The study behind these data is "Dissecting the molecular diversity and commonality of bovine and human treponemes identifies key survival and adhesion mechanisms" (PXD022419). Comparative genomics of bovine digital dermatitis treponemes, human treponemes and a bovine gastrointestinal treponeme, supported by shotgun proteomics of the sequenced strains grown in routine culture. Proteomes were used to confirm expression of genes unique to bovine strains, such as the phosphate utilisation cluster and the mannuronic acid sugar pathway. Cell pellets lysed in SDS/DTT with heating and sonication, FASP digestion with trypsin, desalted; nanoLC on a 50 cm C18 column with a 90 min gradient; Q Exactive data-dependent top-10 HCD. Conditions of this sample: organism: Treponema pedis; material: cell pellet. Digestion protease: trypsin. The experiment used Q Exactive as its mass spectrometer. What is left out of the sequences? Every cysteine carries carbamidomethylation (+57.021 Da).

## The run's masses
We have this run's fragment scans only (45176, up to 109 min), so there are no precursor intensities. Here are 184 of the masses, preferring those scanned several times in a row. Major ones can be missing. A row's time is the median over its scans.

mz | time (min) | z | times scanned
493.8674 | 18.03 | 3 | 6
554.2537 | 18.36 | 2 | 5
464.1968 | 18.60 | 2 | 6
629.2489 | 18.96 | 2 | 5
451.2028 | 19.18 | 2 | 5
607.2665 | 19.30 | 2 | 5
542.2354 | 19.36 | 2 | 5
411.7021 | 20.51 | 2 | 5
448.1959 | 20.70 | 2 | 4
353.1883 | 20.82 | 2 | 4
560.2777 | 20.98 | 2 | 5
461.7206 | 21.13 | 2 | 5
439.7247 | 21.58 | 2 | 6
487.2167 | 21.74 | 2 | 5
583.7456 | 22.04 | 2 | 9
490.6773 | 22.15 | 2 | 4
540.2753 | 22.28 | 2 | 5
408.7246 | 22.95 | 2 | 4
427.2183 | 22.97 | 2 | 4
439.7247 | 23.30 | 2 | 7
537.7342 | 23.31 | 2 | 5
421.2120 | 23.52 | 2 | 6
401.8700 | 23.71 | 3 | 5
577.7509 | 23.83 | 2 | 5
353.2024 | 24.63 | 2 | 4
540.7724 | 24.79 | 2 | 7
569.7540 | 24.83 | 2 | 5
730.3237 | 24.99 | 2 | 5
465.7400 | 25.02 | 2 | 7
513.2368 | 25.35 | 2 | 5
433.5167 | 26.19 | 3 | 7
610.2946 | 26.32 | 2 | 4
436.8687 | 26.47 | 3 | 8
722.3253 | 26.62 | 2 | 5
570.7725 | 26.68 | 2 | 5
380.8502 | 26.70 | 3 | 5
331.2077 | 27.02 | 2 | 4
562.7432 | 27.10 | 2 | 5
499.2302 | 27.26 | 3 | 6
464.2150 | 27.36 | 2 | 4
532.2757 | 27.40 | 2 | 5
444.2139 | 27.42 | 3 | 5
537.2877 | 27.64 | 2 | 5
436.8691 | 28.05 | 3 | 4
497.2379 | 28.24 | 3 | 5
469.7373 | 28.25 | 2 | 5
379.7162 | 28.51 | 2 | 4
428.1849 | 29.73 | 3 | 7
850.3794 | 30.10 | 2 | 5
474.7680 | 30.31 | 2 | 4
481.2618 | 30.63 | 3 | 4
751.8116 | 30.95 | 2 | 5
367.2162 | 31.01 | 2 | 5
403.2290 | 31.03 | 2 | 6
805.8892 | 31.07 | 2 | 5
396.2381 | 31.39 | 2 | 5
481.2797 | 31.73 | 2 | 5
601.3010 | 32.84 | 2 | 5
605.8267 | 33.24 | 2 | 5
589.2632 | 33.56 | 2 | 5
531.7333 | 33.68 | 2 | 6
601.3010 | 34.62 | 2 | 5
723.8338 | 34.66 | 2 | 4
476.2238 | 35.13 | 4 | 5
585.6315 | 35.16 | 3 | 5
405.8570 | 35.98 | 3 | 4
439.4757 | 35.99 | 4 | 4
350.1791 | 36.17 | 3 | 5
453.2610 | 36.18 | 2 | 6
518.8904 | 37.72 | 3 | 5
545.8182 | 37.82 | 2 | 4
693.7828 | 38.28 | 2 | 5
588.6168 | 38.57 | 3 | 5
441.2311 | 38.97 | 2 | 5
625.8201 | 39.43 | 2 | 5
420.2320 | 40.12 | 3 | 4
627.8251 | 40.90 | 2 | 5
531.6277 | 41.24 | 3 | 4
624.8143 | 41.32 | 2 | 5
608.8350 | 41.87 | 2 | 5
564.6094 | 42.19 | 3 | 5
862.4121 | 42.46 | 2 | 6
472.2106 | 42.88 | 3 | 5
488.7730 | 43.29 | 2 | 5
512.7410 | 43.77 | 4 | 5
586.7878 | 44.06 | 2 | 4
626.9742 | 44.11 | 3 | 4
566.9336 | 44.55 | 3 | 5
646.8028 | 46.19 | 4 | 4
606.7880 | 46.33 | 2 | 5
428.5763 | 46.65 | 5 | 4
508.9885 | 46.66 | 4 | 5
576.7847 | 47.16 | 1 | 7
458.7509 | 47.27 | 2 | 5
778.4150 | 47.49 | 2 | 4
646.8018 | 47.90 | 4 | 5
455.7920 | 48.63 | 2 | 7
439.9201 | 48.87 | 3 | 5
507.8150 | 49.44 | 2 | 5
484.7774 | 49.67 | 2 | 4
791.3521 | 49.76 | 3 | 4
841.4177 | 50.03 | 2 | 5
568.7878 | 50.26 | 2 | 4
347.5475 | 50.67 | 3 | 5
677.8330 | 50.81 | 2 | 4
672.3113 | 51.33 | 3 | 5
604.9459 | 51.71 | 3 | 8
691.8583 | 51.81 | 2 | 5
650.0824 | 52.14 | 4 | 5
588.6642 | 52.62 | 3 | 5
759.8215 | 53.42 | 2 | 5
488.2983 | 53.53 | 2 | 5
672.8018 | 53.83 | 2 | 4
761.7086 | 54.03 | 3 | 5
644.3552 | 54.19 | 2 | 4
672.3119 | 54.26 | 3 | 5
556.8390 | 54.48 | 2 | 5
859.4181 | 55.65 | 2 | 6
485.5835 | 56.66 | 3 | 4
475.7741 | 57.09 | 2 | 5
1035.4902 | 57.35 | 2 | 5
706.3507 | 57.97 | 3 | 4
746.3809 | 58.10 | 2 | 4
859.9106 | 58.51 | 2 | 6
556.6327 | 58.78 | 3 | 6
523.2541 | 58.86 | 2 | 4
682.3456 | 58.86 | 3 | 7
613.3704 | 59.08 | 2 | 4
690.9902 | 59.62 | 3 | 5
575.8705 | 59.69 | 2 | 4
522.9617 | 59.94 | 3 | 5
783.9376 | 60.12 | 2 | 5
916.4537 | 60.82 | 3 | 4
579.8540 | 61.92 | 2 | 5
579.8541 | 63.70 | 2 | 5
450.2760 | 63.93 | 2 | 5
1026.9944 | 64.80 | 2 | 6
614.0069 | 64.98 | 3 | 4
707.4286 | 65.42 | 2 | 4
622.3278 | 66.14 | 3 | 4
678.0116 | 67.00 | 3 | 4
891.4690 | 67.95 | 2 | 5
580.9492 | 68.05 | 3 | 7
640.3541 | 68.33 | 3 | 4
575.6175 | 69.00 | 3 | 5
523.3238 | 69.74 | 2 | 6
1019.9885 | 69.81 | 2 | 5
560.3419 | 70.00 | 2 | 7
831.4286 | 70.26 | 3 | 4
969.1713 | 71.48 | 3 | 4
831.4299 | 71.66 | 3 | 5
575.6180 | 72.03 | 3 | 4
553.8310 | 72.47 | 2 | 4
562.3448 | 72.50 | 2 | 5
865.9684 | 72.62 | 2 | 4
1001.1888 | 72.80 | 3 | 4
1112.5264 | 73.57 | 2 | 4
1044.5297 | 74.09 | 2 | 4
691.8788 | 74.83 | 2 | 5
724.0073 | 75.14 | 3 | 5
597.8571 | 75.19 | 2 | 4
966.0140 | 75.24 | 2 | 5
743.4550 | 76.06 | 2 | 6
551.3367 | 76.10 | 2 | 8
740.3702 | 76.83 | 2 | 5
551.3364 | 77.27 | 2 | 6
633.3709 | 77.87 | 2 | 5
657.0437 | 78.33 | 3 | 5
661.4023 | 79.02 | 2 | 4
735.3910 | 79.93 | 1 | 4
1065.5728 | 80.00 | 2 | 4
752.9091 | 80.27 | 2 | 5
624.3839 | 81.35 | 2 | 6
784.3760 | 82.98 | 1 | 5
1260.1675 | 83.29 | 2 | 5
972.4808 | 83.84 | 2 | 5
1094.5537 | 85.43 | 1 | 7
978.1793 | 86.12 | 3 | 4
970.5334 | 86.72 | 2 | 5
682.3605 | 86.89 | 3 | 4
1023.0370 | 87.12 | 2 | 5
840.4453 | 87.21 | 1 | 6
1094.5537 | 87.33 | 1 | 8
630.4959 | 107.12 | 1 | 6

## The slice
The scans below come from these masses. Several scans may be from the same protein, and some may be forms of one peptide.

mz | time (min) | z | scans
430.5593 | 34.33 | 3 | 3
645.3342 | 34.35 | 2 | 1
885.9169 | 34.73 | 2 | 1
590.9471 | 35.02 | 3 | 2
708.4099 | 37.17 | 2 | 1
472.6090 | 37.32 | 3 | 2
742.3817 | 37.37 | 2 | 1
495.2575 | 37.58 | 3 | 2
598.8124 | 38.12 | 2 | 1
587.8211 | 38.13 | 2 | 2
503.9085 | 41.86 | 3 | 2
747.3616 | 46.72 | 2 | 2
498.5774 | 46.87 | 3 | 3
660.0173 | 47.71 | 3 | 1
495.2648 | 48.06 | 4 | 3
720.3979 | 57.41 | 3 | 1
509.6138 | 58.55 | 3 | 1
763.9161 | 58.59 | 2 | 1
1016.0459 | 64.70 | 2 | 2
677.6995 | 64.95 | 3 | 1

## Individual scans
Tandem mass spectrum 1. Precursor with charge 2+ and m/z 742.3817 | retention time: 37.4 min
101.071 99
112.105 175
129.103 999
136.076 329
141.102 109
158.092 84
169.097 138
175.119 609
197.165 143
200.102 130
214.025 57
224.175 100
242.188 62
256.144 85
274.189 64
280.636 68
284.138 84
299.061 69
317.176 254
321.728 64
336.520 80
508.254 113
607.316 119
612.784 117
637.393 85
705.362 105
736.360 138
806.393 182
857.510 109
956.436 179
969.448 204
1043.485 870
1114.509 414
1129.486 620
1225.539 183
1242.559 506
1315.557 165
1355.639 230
Rank 1: KLQASGYEVAFDR
Chance of being right: 99%
Source protein: Probable glycine dehydrogenase (decarboxylating) subunit 2 (gcvP2, S6A4C1, Treponema pedis)
Identified fragments: 175.12 y1 | 508.25 y4 | 607.32 y5 | 736.36 y6 | 956.44 y8 | 1043.49 y9 | 1114.51 y10 | 1242.56 y11 | 1355.64 y12 | 242.19 b2 | 158.09 y1-NH3 | 1225.54 y11-NH3 | 612.78 y11-H2O^2 | 224.18 b2-H2O | 200.10 QA internal | 101.07 immonium Q | 136.08 immonium Y

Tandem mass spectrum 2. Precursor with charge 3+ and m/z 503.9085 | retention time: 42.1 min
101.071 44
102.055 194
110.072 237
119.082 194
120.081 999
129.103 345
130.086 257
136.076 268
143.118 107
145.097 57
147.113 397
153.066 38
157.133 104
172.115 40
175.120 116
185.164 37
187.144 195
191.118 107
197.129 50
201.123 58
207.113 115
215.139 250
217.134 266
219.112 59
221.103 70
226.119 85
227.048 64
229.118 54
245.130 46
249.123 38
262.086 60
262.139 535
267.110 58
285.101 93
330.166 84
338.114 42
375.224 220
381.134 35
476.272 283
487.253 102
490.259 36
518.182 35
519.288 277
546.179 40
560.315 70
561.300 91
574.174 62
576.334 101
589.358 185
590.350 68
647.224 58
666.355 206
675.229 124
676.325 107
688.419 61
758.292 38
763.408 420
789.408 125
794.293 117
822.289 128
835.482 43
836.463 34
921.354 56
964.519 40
Rank 1: TCM(ox)HEFVLTLDK
Chance of being right: 99%
Source protein: Probable glycine dehydrogenase (decarboxylating) subunit 2 (gcvP2, S6A4C1, Treponema pedis)
Identified fragments: 147.11 y1 | 262.14 y2 | 375.22 y3 | 476.27 y4 | 589.36 y5 | 688.42 y6 | 835.48 y7 | 964.52 y8 | 262.09 b2 | 546.18 b4 | 675.23 b5 | 338.11 b5^2 | 822.29 b6 | 921.35 b7 | 129.10 y1-H2O | 130.09 y1-NH3 | 758.29 b6-CH4SO | 518.18 a4 | 647.22 a5 | 794.29 a6 | 187.14 LT-CO internal | 197.13 LT-H2O internal | 201.12 LD-CO internal | 215.14 LT internal | 229.12 LD internal | 267.11 HE internal | 285.10 M(ox)H internal | 330.17 TLD internal | 574.17 CM(ox)HE internal | 102.06 immonium E | 110.07 immonium H | 120.08 immonium F
Probable co-eluting peptide: FALDAVTDR, charge 2, m/z 504.26; its peaks: 175.12 y1 | 219.11 b2 | 490.26 y4 | 561.30 y5 | 676.33 y6 | 789.41 y7

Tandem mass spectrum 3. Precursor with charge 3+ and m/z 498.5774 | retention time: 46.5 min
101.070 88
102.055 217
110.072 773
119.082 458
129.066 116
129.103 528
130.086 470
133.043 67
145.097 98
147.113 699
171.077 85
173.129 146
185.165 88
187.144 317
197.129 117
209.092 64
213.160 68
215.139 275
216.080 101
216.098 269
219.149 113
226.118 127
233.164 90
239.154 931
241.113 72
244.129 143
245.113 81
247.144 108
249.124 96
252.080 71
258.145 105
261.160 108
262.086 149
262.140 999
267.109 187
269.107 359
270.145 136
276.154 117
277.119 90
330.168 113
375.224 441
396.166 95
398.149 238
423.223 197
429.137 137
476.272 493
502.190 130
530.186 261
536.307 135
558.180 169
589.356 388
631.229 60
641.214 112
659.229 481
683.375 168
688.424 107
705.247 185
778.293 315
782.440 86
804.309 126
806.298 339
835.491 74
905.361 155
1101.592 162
Against scan 2, this peptide measures about 15.99 Da lighter. Shared peaks include scan 2's b2, y1, y2, y3, y4, y5, y6 and y7. Shifted by that mass: that scan's b4 to 530.19, b5 to 659.23, b6 to 806.30, b7 to 905.36.
Rank 1: TCMHEFVLTLDK
Chance of being right: 99%
Source protein: Probable glycine dehydrogenase (decarboxylating) subunit 2 (gcvP2, S6A4C1, Treponema pedis)
Identified fragments: 147.11 y1 | 262.14 y2 | 375.22 y3 | 476.27 y4 | 589.36 y5 | 688.42 y6 | 835.49 y7 | 1101.59 y9 | 262.09 b2 | 530.19 b4 | 659.23 b5 | 806.30 b6 | 905.36 b7 | 129.10 y1-H2O | 130.09 y1-NH3 | 244.13 y2-H2O | 245.11 y2-NH3 | 641.21 b5-H2O | 502.19 a4 | 631.23 a5 | 185.17 VL-CO internal | 187.14 LT-CO internal | 197.13 LT-H2O internal | 213.16 VL internal | 215.14 LT internal | 219.15 FV-CO internal | 241.11 MH-CO internal | 247.14 FV internal | 249.12 EF-CO internal | 267.11 HE internal | 269.11 MH internal | 277.12 EF internal | 330.17 TLD internal | 398.15 MHE internal | 429.14 CMH internal | 558.18 CMHE internal | 102.06 immonium E | 110.07 immonium H | 133.04 immonium C(cam)
Probable co-eluting peptide: TNVFLFEK, charge 2, m/z 499.27; its peaks: 216.10 b2 | 276.15 y2 | 423.22 y3 | 536.31 y4 | 683.38 y5 | 782.44 y6

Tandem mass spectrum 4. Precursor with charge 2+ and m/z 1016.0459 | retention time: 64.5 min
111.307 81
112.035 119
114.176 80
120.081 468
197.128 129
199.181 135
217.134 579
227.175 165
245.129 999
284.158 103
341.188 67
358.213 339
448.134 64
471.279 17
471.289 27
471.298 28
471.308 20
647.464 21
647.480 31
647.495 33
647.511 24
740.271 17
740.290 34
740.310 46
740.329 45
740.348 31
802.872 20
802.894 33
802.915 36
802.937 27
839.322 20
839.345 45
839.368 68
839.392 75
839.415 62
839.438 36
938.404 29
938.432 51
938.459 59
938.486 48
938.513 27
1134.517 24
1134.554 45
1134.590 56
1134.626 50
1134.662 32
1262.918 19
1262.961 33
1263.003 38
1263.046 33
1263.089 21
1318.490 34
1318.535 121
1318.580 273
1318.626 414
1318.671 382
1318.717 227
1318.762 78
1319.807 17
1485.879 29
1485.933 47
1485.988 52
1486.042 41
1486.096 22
Rank 1: ILEPFLPSPVVVGSDGNYK
Chance of being right: 90%
Source protein: Probable glycine dehydrogenase (decarboxylating) subunit 2 (gcvP2, S6A4C1, Treponema pedis)
Identified fragments: 740.33 y7 | 839.39 y8 | 938.46 y9 | 1134.59 y11 | 1318.67 y13 | 227.18 b2 | 199.18 a2 | 358.21 PFL internal | 120.08 immonium F

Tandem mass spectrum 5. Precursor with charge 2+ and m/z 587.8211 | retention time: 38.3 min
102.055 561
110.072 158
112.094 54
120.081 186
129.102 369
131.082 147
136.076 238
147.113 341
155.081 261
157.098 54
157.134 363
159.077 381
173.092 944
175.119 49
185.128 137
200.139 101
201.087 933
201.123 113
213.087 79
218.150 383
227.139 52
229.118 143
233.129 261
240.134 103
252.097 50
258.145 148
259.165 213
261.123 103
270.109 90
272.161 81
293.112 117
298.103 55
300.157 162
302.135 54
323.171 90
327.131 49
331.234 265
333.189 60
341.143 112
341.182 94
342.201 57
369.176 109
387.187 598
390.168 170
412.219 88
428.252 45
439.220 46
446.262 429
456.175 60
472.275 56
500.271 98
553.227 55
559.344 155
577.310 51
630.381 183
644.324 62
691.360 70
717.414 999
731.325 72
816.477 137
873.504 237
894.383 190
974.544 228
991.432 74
Rank 1: AETGVSALDIAK
Chance of being right: 99%
Source protein: Probable glycine dehydrogenase (decarboxylating) subunit 2 (gcvP2, S6A4C1, Treponema pedis)
Identified fragments: 147.11 y1 | 218.15 y2 | 331.23 y3 | 446.26 y4 | 559.34 y5 | 630.38 y6 | 717.41 y7 | 816.48 y8 | 873.50 y9 | 974.54 y10 | 201.09 b2 | 302.14 b3 | 129.10 y1-H2O | 200.14 y2-H2O | 201.12 y2-NH3 | 428.25 y4-H2O | 341.14 b4-H2O | 173.09 a2 | 131.08 TG-CO internal | 157.10 GV internal | 159.08 TG internal | 229.12 LD internal | 240.13 TGV-H2O internal | 258.15 TGV internal | 300.16 ALD internal | 342.20 LDI internal | 387.19 ETGV internal | 102.06 immonium E
Probable co-eluting peptide: IASHAQFNGM(ox)NMLTGR, charge 3, m/z 588.62; its peaks: 175.12 y1 | 185.13 b2 | 272.16 b3 | 333.19 y3 | 577.31 y5 | 691.36 y6

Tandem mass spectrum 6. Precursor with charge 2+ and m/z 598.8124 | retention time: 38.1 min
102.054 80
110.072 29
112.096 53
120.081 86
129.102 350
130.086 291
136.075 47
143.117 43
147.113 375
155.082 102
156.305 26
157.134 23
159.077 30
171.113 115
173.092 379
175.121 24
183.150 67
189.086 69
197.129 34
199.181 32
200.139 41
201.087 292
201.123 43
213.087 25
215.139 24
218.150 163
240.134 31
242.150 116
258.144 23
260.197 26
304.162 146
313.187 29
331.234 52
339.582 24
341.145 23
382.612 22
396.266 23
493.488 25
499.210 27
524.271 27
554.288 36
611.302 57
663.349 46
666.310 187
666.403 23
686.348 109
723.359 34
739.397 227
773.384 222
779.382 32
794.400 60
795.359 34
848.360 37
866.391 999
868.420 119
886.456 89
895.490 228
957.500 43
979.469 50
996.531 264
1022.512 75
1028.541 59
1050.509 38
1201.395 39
Against scan 5, the neutral mass is about 21.98 Da heavier. The peaks in common include scan 5's b2, y1, y2 and y3. Shifted by that mass: scan 5's y7 to 739.40, y9 to 895.49, y10 to 996.53.
Rank 1: AETGVSALDIAK with a sodium ion in place of a proton (+21.982 Da); the site is not settled
Chance of being right: 90%
Source protein: Probable glycine dehydrogenase (decarboxylating) subunit 2 (gcvP2, S6A4C1, Treponema pedis)
Identified fragments: 147.11 y1 | 218.15 y2 | 331.23 y3 | 739.40 y7 | 895.49 y9 | 996.53 y10 | 201.09 b2 | 866.39 b9 | 979.47 b10 | 1050.51 b11 | 129.10 y1-H2O | 130.09 y1-NH3 | 200.14 y2-H2O | 201.12 y2-NH3 | 554.29 y11-H2O^2 | 341.15 b4-H2O | 173.09 a2 | 1022.51 a11 | 159.08 TG internal | 240.13 TGV-H2O internal | 258.14 TGV internal | 102.05 immonium E

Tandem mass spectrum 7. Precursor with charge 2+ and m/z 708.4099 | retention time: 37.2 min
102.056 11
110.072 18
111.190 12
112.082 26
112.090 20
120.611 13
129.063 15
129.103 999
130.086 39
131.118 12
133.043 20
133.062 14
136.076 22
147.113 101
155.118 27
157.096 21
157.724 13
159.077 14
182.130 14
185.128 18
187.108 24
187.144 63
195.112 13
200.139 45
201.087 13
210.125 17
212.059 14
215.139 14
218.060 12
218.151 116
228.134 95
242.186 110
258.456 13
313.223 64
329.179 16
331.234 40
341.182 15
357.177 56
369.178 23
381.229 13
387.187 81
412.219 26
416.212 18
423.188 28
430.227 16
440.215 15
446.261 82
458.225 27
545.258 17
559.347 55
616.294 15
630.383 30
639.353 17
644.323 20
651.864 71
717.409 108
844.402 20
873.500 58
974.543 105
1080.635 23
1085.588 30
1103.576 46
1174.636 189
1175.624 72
Relative to scan 5, this peptide measures about 241.18 Da heavier. Shared peaks include scan 5's y2, y3, y4, y5, y6, y7, y9 and y10.
Rank 1: IKAETGVSALDIAK
Chance of being right: 99%
Source protein: Probable glycine dehydrogenase (decarboxylating) subunit 2 (gcvP2, S6A4C1, Treponema pedis)
Identified fragments: 147.11 y1 | 218.15 y2 | 331.23 y3 | 446.26 y4 | 559.35 y5 | 630.38 y6 | 717.41 y7 | 873.50 y9 | 974.54 y10 | 1103.58 y11 | 1174.64 y12 | 651.86 y13^2 | 242.19 b2 | 313.22 b3 | 1085.59 b11 | 129.10 y1-H2O | 130.09 y1-NH3 | 200.14 y2-H2O | 387.19 ETGV internal | 430.23 KAET internal | 102.06 immonium E

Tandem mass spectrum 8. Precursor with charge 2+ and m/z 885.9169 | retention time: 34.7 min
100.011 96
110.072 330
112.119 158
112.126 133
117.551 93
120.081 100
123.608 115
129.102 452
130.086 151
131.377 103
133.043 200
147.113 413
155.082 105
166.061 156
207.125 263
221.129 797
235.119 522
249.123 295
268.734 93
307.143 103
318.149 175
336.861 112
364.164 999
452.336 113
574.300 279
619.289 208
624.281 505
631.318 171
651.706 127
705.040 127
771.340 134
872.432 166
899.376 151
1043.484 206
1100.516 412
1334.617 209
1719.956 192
Rank 1: TFSTPHGGGGPGSGPIGCK
Chance of being right: 99%
Source protein: Probable glycine dehydrogenase (decarboxylating) subunit 2 (gcvP2, S6A4C1, Treponema pedis)
Identified fragments: 147.11 y1 | 307.14 y2 | 364.16 y3 | 574.30 y5 | 631.32 y6 | 872.43 y9 | 1043.48 y12 | 1100.52 y13 | 619.29 y14^2 | 1334.62 y15 | 249.12 b2 | 129.10 y1-H2O | 130.09 y1-NH3 | 318.15 b3-H2O | 221.13 a2 | 155.08 GP internal | 207.13 PH-CO internal | 235.12 PH internal | 110.07 immonium H | 120.08 immonium F | 133.04 immonium C(cam)

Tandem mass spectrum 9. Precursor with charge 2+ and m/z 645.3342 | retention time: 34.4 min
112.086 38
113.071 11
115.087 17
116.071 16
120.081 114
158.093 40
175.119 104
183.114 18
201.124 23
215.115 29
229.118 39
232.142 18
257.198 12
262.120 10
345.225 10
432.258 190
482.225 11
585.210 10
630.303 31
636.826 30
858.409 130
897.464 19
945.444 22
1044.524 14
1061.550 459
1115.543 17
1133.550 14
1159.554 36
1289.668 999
Rank 1: LDFNRPDSIGR
Chance of being right: 99%
Source protein: Probable glycine dehydrogenase (decarboxylating) subunit 2 (gcvP2, S6A4C1, Treponema pedis)
Identified fragments: 175.12 y1 | 232.14 y2 | 345.23 y3 | 432.26 y4 | 1061.55 y9 | 229.12 b2 | 858.41 b7 | 945.44 b8 | 1115.54 b10 | 158.09 y1-NH3 | 215.12 y2-NH3 | 897.46 y8-NH3 | 1044.52 y9-NH3 | 1159.55 y10-NH3 | 201.12 a2 | 636.83 parent-NH3^2 | 1289.67 parent | 262.12 FN internal | 112.09 immonium R-NH3 | 120.08 immonium F

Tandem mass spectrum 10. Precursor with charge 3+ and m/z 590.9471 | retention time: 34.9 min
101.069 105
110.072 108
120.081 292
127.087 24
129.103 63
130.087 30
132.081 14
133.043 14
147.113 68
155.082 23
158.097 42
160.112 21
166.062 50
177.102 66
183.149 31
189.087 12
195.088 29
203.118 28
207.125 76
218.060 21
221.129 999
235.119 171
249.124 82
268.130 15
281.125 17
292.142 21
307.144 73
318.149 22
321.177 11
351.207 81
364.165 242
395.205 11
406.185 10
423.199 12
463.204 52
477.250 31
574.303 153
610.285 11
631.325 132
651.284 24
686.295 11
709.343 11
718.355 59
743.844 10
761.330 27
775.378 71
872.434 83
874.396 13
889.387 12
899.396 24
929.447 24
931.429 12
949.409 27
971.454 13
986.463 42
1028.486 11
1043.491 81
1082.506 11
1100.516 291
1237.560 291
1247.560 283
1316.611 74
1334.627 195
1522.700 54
The same neutral mass as scan 8, in a different charge state and at about the same time. The peaks in common include that scan's y2, y3, y5, y6, y9, y12, y13 and y15.
Rank 1: TFSTPHGGGGPGSGPIGCK
Chance of being right: 99%
Source protein: Probable glycine dehydrogenase (decarboxylating) subunit 2 (gcvP2, S6A4C1, Treponema pedis)
Identified fragments: 147.11 y1 | 307.14 y2 | 364.17 y3 | 477.25 y4 | 574.30 y5 | 631.33 y6 | 718.36 y7 | 775.38 y8 | 872.43 y9 | 929.45 y10 | 1043.49 y12 | 1100.52 y13 | 1334.63 y15 | 1522.70 y17 | 249.12 b2 | 899.40 b10 | 129.10 y1-H2O | 130.09 y1-NH3 | 1082.51 y13-H2O | 610.29 y14-H2O^2 | 1316.61 y15-H2O | 709.34 y16-H2O^2 | 318.15 b3-H2O | 221.13 a2 | 127.09 GP-CO internal | 155.08 GP internal | 189.09 ST internal | 195.09 HG internal | 207.13 PH-CO internal | 218.06 GC internal | 235.12 PH internal | 292.14 PHG internal | 406.19 PHGGG internal | 423.20 STPH internal | 463.20 PHGGGG internal | 110.07 immonium H | 120.08 immonium F | 133.04 immonium C(cam)

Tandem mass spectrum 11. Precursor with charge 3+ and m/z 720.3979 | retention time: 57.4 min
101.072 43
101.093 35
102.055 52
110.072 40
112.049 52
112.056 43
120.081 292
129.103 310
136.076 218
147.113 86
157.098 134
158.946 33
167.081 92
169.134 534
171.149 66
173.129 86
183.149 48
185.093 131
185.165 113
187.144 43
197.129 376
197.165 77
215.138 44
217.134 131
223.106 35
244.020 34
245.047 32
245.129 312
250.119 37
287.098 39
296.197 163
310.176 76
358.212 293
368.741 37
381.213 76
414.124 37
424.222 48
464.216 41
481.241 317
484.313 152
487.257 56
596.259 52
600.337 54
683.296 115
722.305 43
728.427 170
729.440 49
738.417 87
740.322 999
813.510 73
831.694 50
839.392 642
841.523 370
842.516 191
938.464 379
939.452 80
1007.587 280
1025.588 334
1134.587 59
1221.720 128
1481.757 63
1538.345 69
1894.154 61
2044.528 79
Against scan 4, this peptide measures about 128.09 Da heavier. The peaks in common include scan 4's y7, y8, y9 and y11.
Rank 1: KILEPFLPSPVVVGSDGNYK
Chance of being right: 99%
Source protein: Probable glycine dehydrogenase (decarboxylating) subunit 2 (gcvP2, S6A4C1, Treponema pedis)
Identified fragments: 147.11 y1 | 310.18 y2 | 424.22 y3 | 481.24 y4 | 596.26 y5 | 683.30 y6 | 740.32 y7 | 839.39 y8 | 938.46 y9 | 1134.59 y11 | 484.31 b4 | 728.43 b6 | 841.52 b7 | 1025.59 b9 | 1221.72 b11 | 129.10 y1-H2O | 464.22 y4-NH3 | 722.31 y7-H2O | 169.13 b3-H2O^2 | 1007.59 b9-H2O | 157.10 VG internal | 167.08 PS-H2O internal | 185.09 PS internal | 197.13 PV internal | 217.13 PF-CO internal | 245.13 PF internal | 287.10 DGN internal | 296.20 PVV internal | 358.21 PFL internal | 381.21 PSPV internal | 487.26 LEPF internal | 102.06 immonium E | 120.08 immonium F | 136.08 immonium Y

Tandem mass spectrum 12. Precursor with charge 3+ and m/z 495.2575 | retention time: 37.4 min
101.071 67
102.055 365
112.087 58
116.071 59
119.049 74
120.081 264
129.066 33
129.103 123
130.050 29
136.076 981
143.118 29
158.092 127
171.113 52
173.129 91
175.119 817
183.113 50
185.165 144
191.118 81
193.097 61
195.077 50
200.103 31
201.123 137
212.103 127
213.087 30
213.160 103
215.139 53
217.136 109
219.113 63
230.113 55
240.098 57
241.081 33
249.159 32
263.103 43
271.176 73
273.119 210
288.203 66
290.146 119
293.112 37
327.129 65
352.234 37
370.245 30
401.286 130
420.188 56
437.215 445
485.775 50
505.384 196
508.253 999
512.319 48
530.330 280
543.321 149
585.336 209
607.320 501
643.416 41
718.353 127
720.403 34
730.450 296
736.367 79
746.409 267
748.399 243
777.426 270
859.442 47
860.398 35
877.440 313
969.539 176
The same neutral mass as scan 1, in a different charge state and at about the same time. Shared peaks include scan 1's y1, y4, y5 and y6.
Rank 1: KLQASGYEVAFDR
Chance of being right: 99%
Source protein: Probable glycine dehydrogenase (decarboxylating) subunit 2 (gcvP2, S6A4C1, Treponema pedis)
Identified fragments: 175.12 y1 | 290.15 y2 | 437.22 y3 | 219.11 y3^2 | 508.25 y4 | 607.32 y5 | 736.37 y6 | 370.25 b3 | 585.34 b6 | 748.40 b7 | 877.44 b8 | 158.09 y1-NH3 | 273.12 y2-NH3 | 420.19 y3-NH3 | 718.35 y6-H2O | 352.23 b3-H2O | 720.40 a7 | 143.12 VA-CO internal | 171.11 VA internal | 200.10 QA internal | 263.10 FD internal | 293.11 YE internal | 101.07 immonium Q | 102.06 immonium E | 112.09 immonium R-NH3 | 120.08 immonium F | 136.08 immonium Y
Probable co-eluting peptide: QESLELIR, charge 2, m/z 494.28; its peaks: 288.20 y2 | 401.29 y3 | 530.33 y4 | 643.42 y5 | 730.45 y6

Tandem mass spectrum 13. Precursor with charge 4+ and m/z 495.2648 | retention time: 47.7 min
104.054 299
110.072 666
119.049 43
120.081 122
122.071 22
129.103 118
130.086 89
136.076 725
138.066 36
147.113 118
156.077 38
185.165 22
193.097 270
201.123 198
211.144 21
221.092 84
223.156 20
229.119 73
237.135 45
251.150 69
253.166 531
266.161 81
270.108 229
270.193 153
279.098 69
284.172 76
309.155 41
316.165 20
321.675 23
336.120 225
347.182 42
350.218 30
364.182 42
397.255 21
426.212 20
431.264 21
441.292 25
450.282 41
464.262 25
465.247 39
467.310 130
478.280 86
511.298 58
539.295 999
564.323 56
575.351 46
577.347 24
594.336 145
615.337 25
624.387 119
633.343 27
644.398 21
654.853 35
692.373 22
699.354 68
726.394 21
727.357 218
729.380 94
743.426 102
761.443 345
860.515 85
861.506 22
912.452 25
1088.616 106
Rank 1: LRPGDMGYDIVHLNLHK
Chance of being right: 99%
Source protein: Probable glycine dehydrogenase (decarboxylating) subunit 2 (gcvP2, S6A4C1, Treponema pedis)
Identified fragments: 147.11 y1 | 284.17 y2 | 397.26 y3 | 511.30 y4 | 624.39 y5 | 761.44 y6 | 860.52 y7 | 1088.62 y9 | 654.85 y11^2 | 270.19 b2 | 539.30 b5 | 727.36 b7 | 364.18 b7^2 | 129.10 y1-H2O | 130.09 y1-NH3 | 266.16 y2-H2O | 253.17 b2-NH3 | 350.22 b3-NH3 | 193.10 GY-CO internal | 201.12 DI-CO internal | 221.09 GY internal | 223.16 HL-CO internal | 229.12 DI internal | 237.14 VH internal | 251.15 HL internal | 270.11 PGD internal | 279.10 YD internal | 336.12 GYD internal | 426.21 RPGD internal | 464.26 VHLN internal | 465.25 DIVH internal | 478.28 HLNL internal | 104.05 immonium M | 110.07 immonium H | 136.08 immonium Y

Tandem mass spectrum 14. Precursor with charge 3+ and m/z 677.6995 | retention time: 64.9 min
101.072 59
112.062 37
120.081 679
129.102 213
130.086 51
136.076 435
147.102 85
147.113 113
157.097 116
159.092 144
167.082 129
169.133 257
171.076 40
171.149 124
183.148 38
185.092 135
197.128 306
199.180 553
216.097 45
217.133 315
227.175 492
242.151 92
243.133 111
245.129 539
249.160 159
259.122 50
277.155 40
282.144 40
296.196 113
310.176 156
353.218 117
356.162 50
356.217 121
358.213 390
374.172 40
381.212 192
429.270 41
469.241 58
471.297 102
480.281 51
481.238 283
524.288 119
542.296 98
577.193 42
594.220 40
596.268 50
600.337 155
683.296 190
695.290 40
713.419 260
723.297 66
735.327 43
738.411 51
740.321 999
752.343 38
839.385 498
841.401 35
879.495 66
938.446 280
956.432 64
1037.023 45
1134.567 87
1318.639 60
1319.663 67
Same neutral mass as scan 4, at another charge and at about the same time. Shared peaks include that scan's b2, y7, y8, y9 and y11.
Rank 1: ILEPFLPSPVVVGSDGNYK
Chance of being right: 99%
Source protein: Probable glycine dehydrogenase (decarboxylating) subunit 2 (gcvP2, S6A4C1, Treponema pedis)
Identified fragments: 147.11 y1 | 310.18 y2 | 481.24 y4 | 596.27 y5 | 683.30 y6 | 740.32 y7 | 839.39 y8 | 938.45 y9 | 1134.57 y11 | 1318.64 y13 | 227.18 b2 | 356.22 b3 | 600.34 b5 | 713.42 b6 | 129.10 y1-H2O | 130.09 y1-NH3 | 723.30 y7-NH3 | 879.50 b8-H2O | 199.18 a2 | 157.10 VG internal | 167.08 PS-H2O internal | 169.13 PV-CO internal | 185.09 PS internal | 197.13 PV internal | 217.13 PF-CO internal | 243.13 LE internal | 245.13 PF internal | 282.14 PSP internal | 296.20 PVV internal | 358.21 PFL internal | 374.17 EPF internal | 381.21 PSPV internal | 480.28 PSPVV internal | 542.30 PFLPS internal | 120.08 immonium F | 136.08 immonium Y

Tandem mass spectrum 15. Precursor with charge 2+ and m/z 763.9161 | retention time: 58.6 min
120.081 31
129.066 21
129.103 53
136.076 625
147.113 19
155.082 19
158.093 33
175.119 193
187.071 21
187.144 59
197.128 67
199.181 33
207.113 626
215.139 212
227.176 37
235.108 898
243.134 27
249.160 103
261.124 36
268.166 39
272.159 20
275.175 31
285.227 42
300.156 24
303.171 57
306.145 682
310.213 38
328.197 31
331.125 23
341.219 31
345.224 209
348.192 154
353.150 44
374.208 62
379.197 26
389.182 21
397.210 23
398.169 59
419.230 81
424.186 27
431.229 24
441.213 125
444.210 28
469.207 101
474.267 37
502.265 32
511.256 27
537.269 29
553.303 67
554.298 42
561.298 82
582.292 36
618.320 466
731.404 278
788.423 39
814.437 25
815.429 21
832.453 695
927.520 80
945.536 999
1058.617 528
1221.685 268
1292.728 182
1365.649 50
Rank 1: AYAYILTLGSEGIR
Chance of being right: 99%
Source protein: Probable glycine dehydrogenase (decarboxylating) subunit 2 (gcvP2, S6A4C1, Treponema pedis)
Identified fragments: 175.12 y1 | 345.22 y3 | 474.27 y4 | 561.30 y5 | 618.32 y6 | 731.40 y7 | 832.45 y8 | 945.54 y9 | 1058.62 y10 | 1221.69 y11 | 1292.73 y12 | 235.11 b2 | 306.15 b3 | 469.21 b4 | 582.29 b5 | 158.09 y1-NH3 | 328.20 y3-NH3 | 814.44 y8-H2O | 815.43 y8-NH3 | 927.52 y9-H2O | 207.11 a2 | 441.21 a4 | 554.30 a5 | 187.07 EG internal | 187.14 LT-CO internal | 197.13 LT-H2O internal | 199.18 IL-CO internal | 215.14 LT internal | 227.18 IL internal | 272.16 TLG internal | 300.16 EGI internal | 331.13 GSEG internal | 348.19 AYI internal | 398.17 YAY internal | 511.26 YAYI internal | 136.08 immonium Y

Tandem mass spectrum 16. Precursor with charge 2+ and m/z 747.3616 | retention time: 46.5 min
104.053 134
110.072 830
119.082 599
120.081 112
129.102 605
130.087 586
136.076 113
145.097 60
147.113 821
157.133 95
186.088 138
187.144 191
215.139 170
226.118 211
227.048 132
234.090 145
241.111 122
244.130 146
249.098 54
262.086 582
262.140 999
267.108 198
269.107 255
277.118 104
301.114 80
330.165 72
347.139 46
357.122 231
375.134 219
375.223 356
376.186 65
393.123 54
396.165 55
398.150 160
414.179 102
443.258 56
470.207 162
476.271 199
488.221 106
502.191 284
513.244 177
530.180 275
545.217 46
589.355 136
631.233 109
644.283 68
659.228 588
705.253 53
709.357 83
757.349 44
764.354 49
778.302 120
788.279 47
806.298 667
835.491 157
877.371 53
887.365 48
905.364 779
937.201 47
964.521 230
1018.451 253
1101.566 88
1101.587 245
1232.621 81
Same neutral mass as scan 3, at another charge and at about the same time. Shared peaks include that scan's b7, y1, y2, y3, y4, y5, y7 and y9.
Rank 1: TCMHEFVLTLDK
Chance of being right: 99%
Source protein: Probable glycine dehydrogenase (decarboxylating) subunit 2 (gcvP2, S6A4C1, Treponema pedis)
Identified fragments: 147.11 y1 | 262.14 y2 | 375.22 y3 | 476.27 y4 | 589.36 y5 | 835.49 y7 | 964.52 y8 | 1101.59 y9 | 1232.62 y10 | 262.09 b2 | 393.12 b3 | 530.18 b4 | 659.23 b5 | 806.30 b6 | 905.36 b7 | 1018.45 b8 | 129.10 y1-H2O | 130.09 y1-NH3 | 244.13 y2-H2O | 788.28 b6-H2O | 887.37 b7-H2O | 234.09 a2 | 502.19 a4 | 631.23 a5 | 778.30 a6 | 877.37 a7 | 187.14 LT-CO internal | 215.14 LT internal | 241.11 MH-CO internal | 249.10 HE-H2O internal | 267.11 HE internal | 269.11 MH internal | 277.12 EF internal | 330.17 TLD internal | 376.19 EFV internal | 396.17 HEF-H2O internal | 398.15 MHE internal | 414.18 HEF internal | 513.24 HEFV internal | 545.22 MHEF internal | 104.05 immonium M | 110.07 immonium H | 120.08 immonium F

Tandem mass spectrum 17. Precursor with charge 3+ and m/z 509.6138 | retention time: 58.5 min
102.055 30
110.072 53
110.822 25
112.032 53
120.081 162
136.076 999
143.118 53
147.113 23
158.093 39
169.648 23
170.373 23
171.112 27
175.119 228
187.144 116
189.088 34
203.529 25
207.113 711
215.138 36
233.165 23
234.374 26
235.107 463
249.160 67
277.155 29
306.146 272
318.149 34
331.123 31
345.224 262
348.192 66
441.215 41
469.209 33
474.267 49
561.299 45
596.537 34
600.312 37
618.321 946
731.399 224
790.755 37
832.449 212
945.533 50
Same neutral mass as scan 15, at another charge and at about the same time. Shared peaks include that scan's y1, y3, y4, y5, y6, y7, y8 and y9.
Rank 1: AYAYILTLGSEGIR
Chance of being right: 99%
Source protein: Probable glycine dehydrogenase (decarboxylating) subunit 2 (gcvP2, S6A4C1, Treponema pedis)
Identified fragments: 175.12 y1 | 345.22 y3 | 474.27 y4 | 561.30 y5 | 618.32 y6 | 731.40 y7 | 832.45 y8 | 945.53 y9 | 235.11 b2 | 306.15 b3 | 469.21 b4 | 158.09 y1-NH3 | 600.31 y6-H2O | 207.11 a2 | 441.22 a4 | 143.12 LG-CO internal | 171.11 LG internal | 187.14 LT-CO internal | 215.14 LT internal | 249.16 YI-CO internal | 277.16 YI internal | 331.12 GSEG internal | 348.19 AYI internal | 102.06 immonium E | 136.08 immonium Y

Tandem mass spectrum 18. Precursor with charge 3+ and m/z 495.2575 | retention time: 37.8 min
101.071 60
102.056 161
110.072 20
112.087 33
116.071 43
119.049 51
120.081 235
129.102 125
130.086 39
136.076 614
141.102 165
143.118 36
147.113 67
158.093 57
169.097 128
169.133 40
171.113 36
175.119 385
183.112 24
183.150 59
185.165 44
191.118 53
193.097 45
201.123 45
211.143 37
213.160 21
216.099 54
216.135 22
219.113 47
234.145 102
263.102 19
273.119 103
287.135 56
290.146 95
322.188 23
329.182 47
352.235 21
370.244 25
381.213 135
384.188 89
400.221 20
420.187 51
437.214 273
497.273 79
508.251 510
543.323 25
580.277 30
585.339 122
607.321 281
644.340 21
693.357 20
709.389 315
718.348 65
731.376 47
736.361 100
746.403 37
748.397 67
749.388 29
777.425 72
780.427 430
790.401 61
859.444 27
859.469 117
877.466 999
Same precursor as scan 12 and at about the same time. Shared peaks include scan 12's b7, y1, y2, y3, y3^2, y4, y5 and y6.
Rank 1: KLQASGYEVAFDR
Chance of being right: 99%
Source protein: Probable glycine dehydrogenase (decarboxylating) subunit 2 (gcvP2, S6A4C1, Treponema pedis)
Identified fragments: 175.12 y1 | 290.15 y2 | 437.21 y3 | 219.11 y3^2 | 508.25 y4 | 607.32 y5 | 736.36 y6 | 370.24 b3 | 585.34 b6 | 748.40 b7 | 158.09 y1-NH3 | 273.12 y2-NH3 | 420.19 y3-NH3 | 718.35 y6-H2O | 352.24 b3-H2O | 731.38 b7-NH3 | 143.12 VA-CO internal | 171.11 VA internal | 216.10 ASG internal | 263.10 FD internal | 287.14 QAS internal | 400.22 LQAS internal | 101.07 immonium Q | 102.06 immonium E | 112.09 immonium R-NH3 | 120.08 immonium F | 136.08 immonium Y

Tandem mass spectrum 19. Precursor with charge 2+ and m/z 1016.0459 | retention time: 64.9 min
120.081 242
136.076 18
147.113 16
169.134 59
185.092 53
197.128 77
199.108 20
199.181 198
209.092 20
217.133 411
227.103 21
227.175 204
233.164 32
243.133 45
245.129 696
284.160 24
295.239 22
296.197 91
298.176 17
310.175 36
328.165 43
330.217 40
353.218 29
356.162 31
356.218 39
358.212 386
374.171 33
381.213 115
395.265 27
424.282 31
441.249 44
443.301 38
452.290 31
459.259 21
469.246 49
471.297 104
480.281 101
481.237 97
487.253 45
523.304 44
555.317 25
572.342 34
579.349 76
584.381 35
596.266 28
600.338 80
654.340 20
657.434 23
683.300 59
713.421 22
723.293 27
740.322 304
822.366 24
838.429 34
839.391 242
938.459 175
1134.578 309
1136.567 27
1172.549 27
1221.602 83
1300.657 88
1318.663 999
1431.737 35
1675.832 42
Same precursor as scan 4 and at about the same time. Recurring here: that scan's b2, y7, y8, y9, y11 and y13.
Rank 1: ILEPFLPSPVVVGSDGNYK
Chance of being right: 99%
Source protein: Probable glycine dehydrogenase (decarboxylating) subunit 2 (gcvP2, S6A4C1, Treponema pedis)
Identified fragments: 147.11 y1 | 310.18 y2 | 481.24 y4 | 596.27 y5 | 683.30 y6 | 740.32 y7 | 839.39 y8 | 938.46 y9 | 1134.58 y11 | 1221.60 y12 | 1318.66 y13 | 1431.74 y14 | 838.43 y16^2 | 227.18 b2 | 356.22 b3 | 600.34 b5 | 713.42 b6 | 723.29 y7-NH3 | 822.37 y8-NH3 | 1300.66 y13-H2O | 199.18 a2 | 572.34 a5 | 169.13 PV-CO internal | 185.09 PS internal | 197.13 PV internal | 199.11 EP-CO internal | 209.09 EP-H2O internal | 217.13 PF-CO internal | 227.10 EP internal | 243.13 LE internal | 245.13 PF internal | 284.16 SPV internal | 296.20 PVV internal | 298.18 LPS internal | 356.16 EPF-H2O internal | 358.21 PFL internal | 374.17 EPF internal | 381.21 PSPV internal | 395.27 PVVV internal | 480.28 PSPVV internal | 487.25 LEPF internal | 579.35 PSPVVV internal | 120.08 immonium F | 136.08 immonium Y

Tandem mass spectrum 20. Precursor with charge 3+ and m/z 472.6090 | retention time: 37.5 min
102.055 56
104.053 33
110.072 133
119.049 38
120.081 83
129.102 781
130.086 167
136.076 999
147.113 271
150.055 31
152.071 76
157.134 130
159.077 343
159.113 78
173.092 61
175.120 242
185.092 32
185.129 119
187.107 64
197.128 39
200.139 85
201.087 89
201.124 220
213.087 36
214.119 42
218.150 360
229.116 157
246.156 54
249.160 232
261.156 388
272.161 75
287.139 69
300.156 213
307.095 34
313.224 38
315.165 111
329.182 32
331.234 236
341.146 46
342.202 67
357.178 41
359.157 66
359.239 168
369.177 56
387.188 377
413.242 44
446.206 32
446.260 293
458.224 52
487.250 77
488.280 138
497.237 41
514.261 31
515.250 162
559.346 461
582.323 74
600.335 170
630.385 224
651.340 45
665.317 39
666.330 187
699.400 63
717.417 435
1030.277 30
Same neutral mass as scan 7, in a different charge state and at about the same time. The peaks in common include that scan's b3, y1, y2, y3, y4, y5, y6 and y7.
Rank 1: IKAETGVSALDIAK
Chance of being right: 99%
Source protein: Probable glycine dehydrogenase (decarboxylating) subunit 2 (gcvP2, S6A4C1, Treponema pedis)
Identified fragments: 147.11 y1 | 218.15 y2 | 331.23 y3 | 446.26 y4 | 559.35 y5 | 630.39 y6 | 717.42 y7 | 313.22 b3 | 272.16 b5^2 | 600.34 b6 | 699.40 b7 | 129.10 y1-H2O | 130.09 y1-NH3 | 200.14 y2-H2O | 201.12 y2-NH3 | 582.32 b6-H2O | 300.16 ALD internal | 315.17 GVSA internal | 329.18 KAE internal | 342.20 LDI internal | 359.16 AETG internal | 387.19 ETGV internal | 413.24 ALDI internal | 102.06 immonium E

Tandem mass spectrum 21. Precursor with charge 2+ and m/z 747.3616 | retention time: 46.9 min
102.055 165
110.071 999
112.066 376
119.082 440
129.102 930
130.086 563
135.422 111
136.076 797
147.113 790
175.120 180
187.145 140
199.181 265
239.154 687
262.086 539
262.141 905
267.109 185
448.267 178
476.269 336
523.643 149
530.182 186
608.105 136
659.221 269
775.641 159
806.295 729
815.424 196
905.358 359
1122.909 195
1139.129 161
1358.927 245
The same precursor as scan 16 and at about the same time. Recurring here: scan 16's b2, b4, b5, b6, b7, y1, y2 and y4.
Rank 1: TCMHEFVLTLDK
Chance of being right: 99%
Source protein: Probable glycine dehydrogenase (decarboxylating) subunit 2 (gcvP2, S6A4C1, Treponema pedis)
Identified fragments: 147.11 y1 | 262.14 y2 | 476.27 y4 | 262.09 b2 | 530.18 b4 | 659.22 b5 | 806.30 b6 | 905.36 b7 | 129.10 y1-H2O | 130.09 y1-NH3 | 267.11 HE internal | 102.06 immonium E | 110.07 immonium H

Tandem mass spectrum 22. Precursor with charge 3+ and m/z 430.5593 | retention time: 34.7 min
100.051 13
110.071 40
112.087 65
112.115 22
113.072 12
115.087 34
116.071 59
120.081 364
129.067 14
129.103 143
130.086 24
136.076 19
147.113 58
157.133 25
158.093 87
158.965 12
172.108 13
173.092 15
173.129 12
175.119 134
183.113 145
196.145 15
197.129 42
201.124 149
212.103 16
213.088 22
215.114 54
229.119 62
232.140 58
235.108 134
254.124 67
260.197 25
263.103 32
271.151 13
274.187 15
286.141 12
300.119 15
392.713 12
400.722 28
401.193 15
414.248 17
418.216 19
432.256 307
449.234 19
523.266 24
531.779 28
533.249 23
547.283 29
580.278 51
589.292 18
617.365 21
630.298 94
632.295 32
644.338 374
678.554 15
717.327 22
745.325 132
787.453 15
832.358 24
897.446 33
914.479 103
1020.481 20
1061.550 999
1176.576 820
The same neutral mass as scan 9, in a different charge state and at about the same time. Recurring here: scan 9's b2, y1, y2, y4 and y9.
Rank 1: LDFNRPDSIGR
Chance of being right: 99%
Source protein: Probable glycine dehydrogenase (decarboxylating) subunit 2 (gcvP2, S6A4C1, Treponema pedis)
Identified fragments: 175.12 y1 | 232.14 y2 | 432.26 y4 | 547.28 y5 | 644.34 y6 | 400.72 y7^2 | 914.48 y8 | 1061.55 y9 | 1176.58 y10 | 229.12 b2 | 158.09 y1-NH3 | 215.11 y2-NH3 | 414.25 y4-H2O | 897.45 y8-NH3 | 449.23 y8-NH3^2 | 580.28 y10-NH3^2 | 201.12 a2 | 213.09 PD internal | 235.11 DF-CO internal | 263.10 DF internal | 271.15 NR internal | 300.12 PDS internal | 418.22 FNR internal | 533.25 DFNR internal | 112.09 immonium R-NH3 | 120.08 immonium F

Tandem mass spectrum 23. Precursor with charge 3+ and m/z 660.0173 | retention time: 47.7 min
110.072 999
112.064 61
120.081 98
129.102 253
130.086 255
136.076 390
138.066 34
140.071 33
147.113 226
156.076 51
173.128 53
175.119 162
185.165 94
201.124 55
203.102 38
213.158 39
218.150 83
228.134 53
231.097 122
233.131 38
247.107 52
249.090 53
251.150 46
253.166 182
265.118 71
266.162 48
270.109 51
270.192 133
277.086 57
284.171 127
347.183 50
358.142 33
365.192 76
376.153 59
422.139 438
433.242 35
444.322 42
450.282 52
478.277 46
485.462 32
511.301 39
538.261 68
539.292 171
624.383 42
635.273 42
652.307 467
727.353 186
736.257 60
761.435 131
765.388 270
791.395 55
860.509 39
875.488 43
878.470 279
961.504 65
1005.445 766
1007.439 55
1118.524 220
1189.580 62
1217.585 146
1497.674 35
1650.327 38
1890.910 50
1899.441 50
Same neutral mass as scan 13, in a different charge state and at about the same time. Shared peaks include scan 13's b5, b7, y1, y2, y4, y5, y6 and y7.
Rank 1: LRPGDMGYDIVHLNLHK
Chance of being right: 99%
Source protein: Probable glycine dehydrogenase (decarboxylating) subunit 2 (gcvP2, S6A4C1, Treponema pedis)
Identified fragments: 147.11 y1 | 284.17 y2 | 511.30 y4 | 624.38 y5 | 761.44 y6 | 860.51 y7 | 270.19 b2 | 539.29 b5 | 727.35 b7 | 1005.45 b9 | 1118.52 b10 | 1217.59 b11 | 791.40 b14^2 | 129.10 y1-H2O | 130.09 y1-NH3 | 266.16 y2-H2O | 253.17 b2-NH3 | 175.12 b3-H2O^2 | 185.17 IV-CO internal | 213.16 IV internal | 228.13 LN internal | 251.15 HL internal | 270.11 PGD internal | 365.19 HLN internal | 478.28 HLNL internal | 110.07 immonium H | 136.08 immonium Y
Probable co-eluting peptide: EYM(ox)LINSFER, charge 2, m/z 659.31; its peaks: 538.26 y4 | 652.31 y5 | 765.39 y6 | 878.47 y7

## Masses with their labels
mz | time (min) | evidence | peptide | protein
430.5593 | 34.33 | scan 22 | LDFNRPDSIGR | gcvP2
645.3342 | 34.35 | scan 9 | LDFNRPDSIGR | gcvP2
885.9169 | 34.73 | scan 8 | TFSTPHGGGGPGSGPIGCK | gcvP2
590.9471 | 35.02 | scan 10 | TFSTPHGGGGPGSGPIGCK | gcvP2
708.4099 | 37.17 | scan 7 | IKAETGVSALDIAK | gcvP2
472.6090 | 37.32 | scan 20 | IKAETGVSALDIAK | gcvP2
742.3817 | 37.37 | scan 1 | KLQASGYEVAFDR | gcvP2
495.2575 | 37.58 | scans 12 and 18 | KLQASGYEVAFDR | gcvP2
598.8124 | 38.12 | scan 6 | AETGVSALDIAK with a sodium ion in place of a proton (+21.982 Da); the site is not settled | gcvP2
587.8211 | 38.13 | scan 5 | AETGVSALDIAK | gcvP2
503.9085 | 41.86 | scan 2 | TCM(ox)HEFVLTLDK | gcvP2
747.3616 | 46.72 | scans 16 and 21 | TCMHEFVLTLDK | gcvP2
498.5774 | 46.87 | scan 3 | TCMHEFVLTLDK | gcvP2
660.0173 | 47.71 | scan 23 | LRPGDMGYDIVHLNLHK | gcvP2
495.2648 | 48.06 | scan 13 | LRPGDMGYDIVHLNLHK | gcvP2
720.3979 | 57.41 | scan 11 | KILEPFLPSPVVVGSDGNYK | gcvP2
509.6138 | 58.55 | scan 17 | AYAYILTLGSEGIR | gcvP2
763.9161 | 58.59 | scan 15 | AYAYILTLGSEGIR | gcvP2
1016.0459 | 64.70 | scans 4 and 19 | ILEPFLPSPVVVGSDGNYK | gcvP2
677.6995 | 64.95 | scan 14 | ILEPFLPSPVVVGSDGNYK | gcvP2

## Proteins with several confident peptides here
- Scans 1, 2, 3, 4, 5, 6, 7, 8, 9, 10, 11, 12, 13, 14, 15, 16, 17, 18, 19, 20, 21, 22 and 23: 10 peptides of Probable glycine dehydrogenase (decarboxylating) subunit 2 (gcvP2, S6A4C1, Treponema pedis). These scans cover residues 248-314, 328-341 and 357-395 of its 483 residues.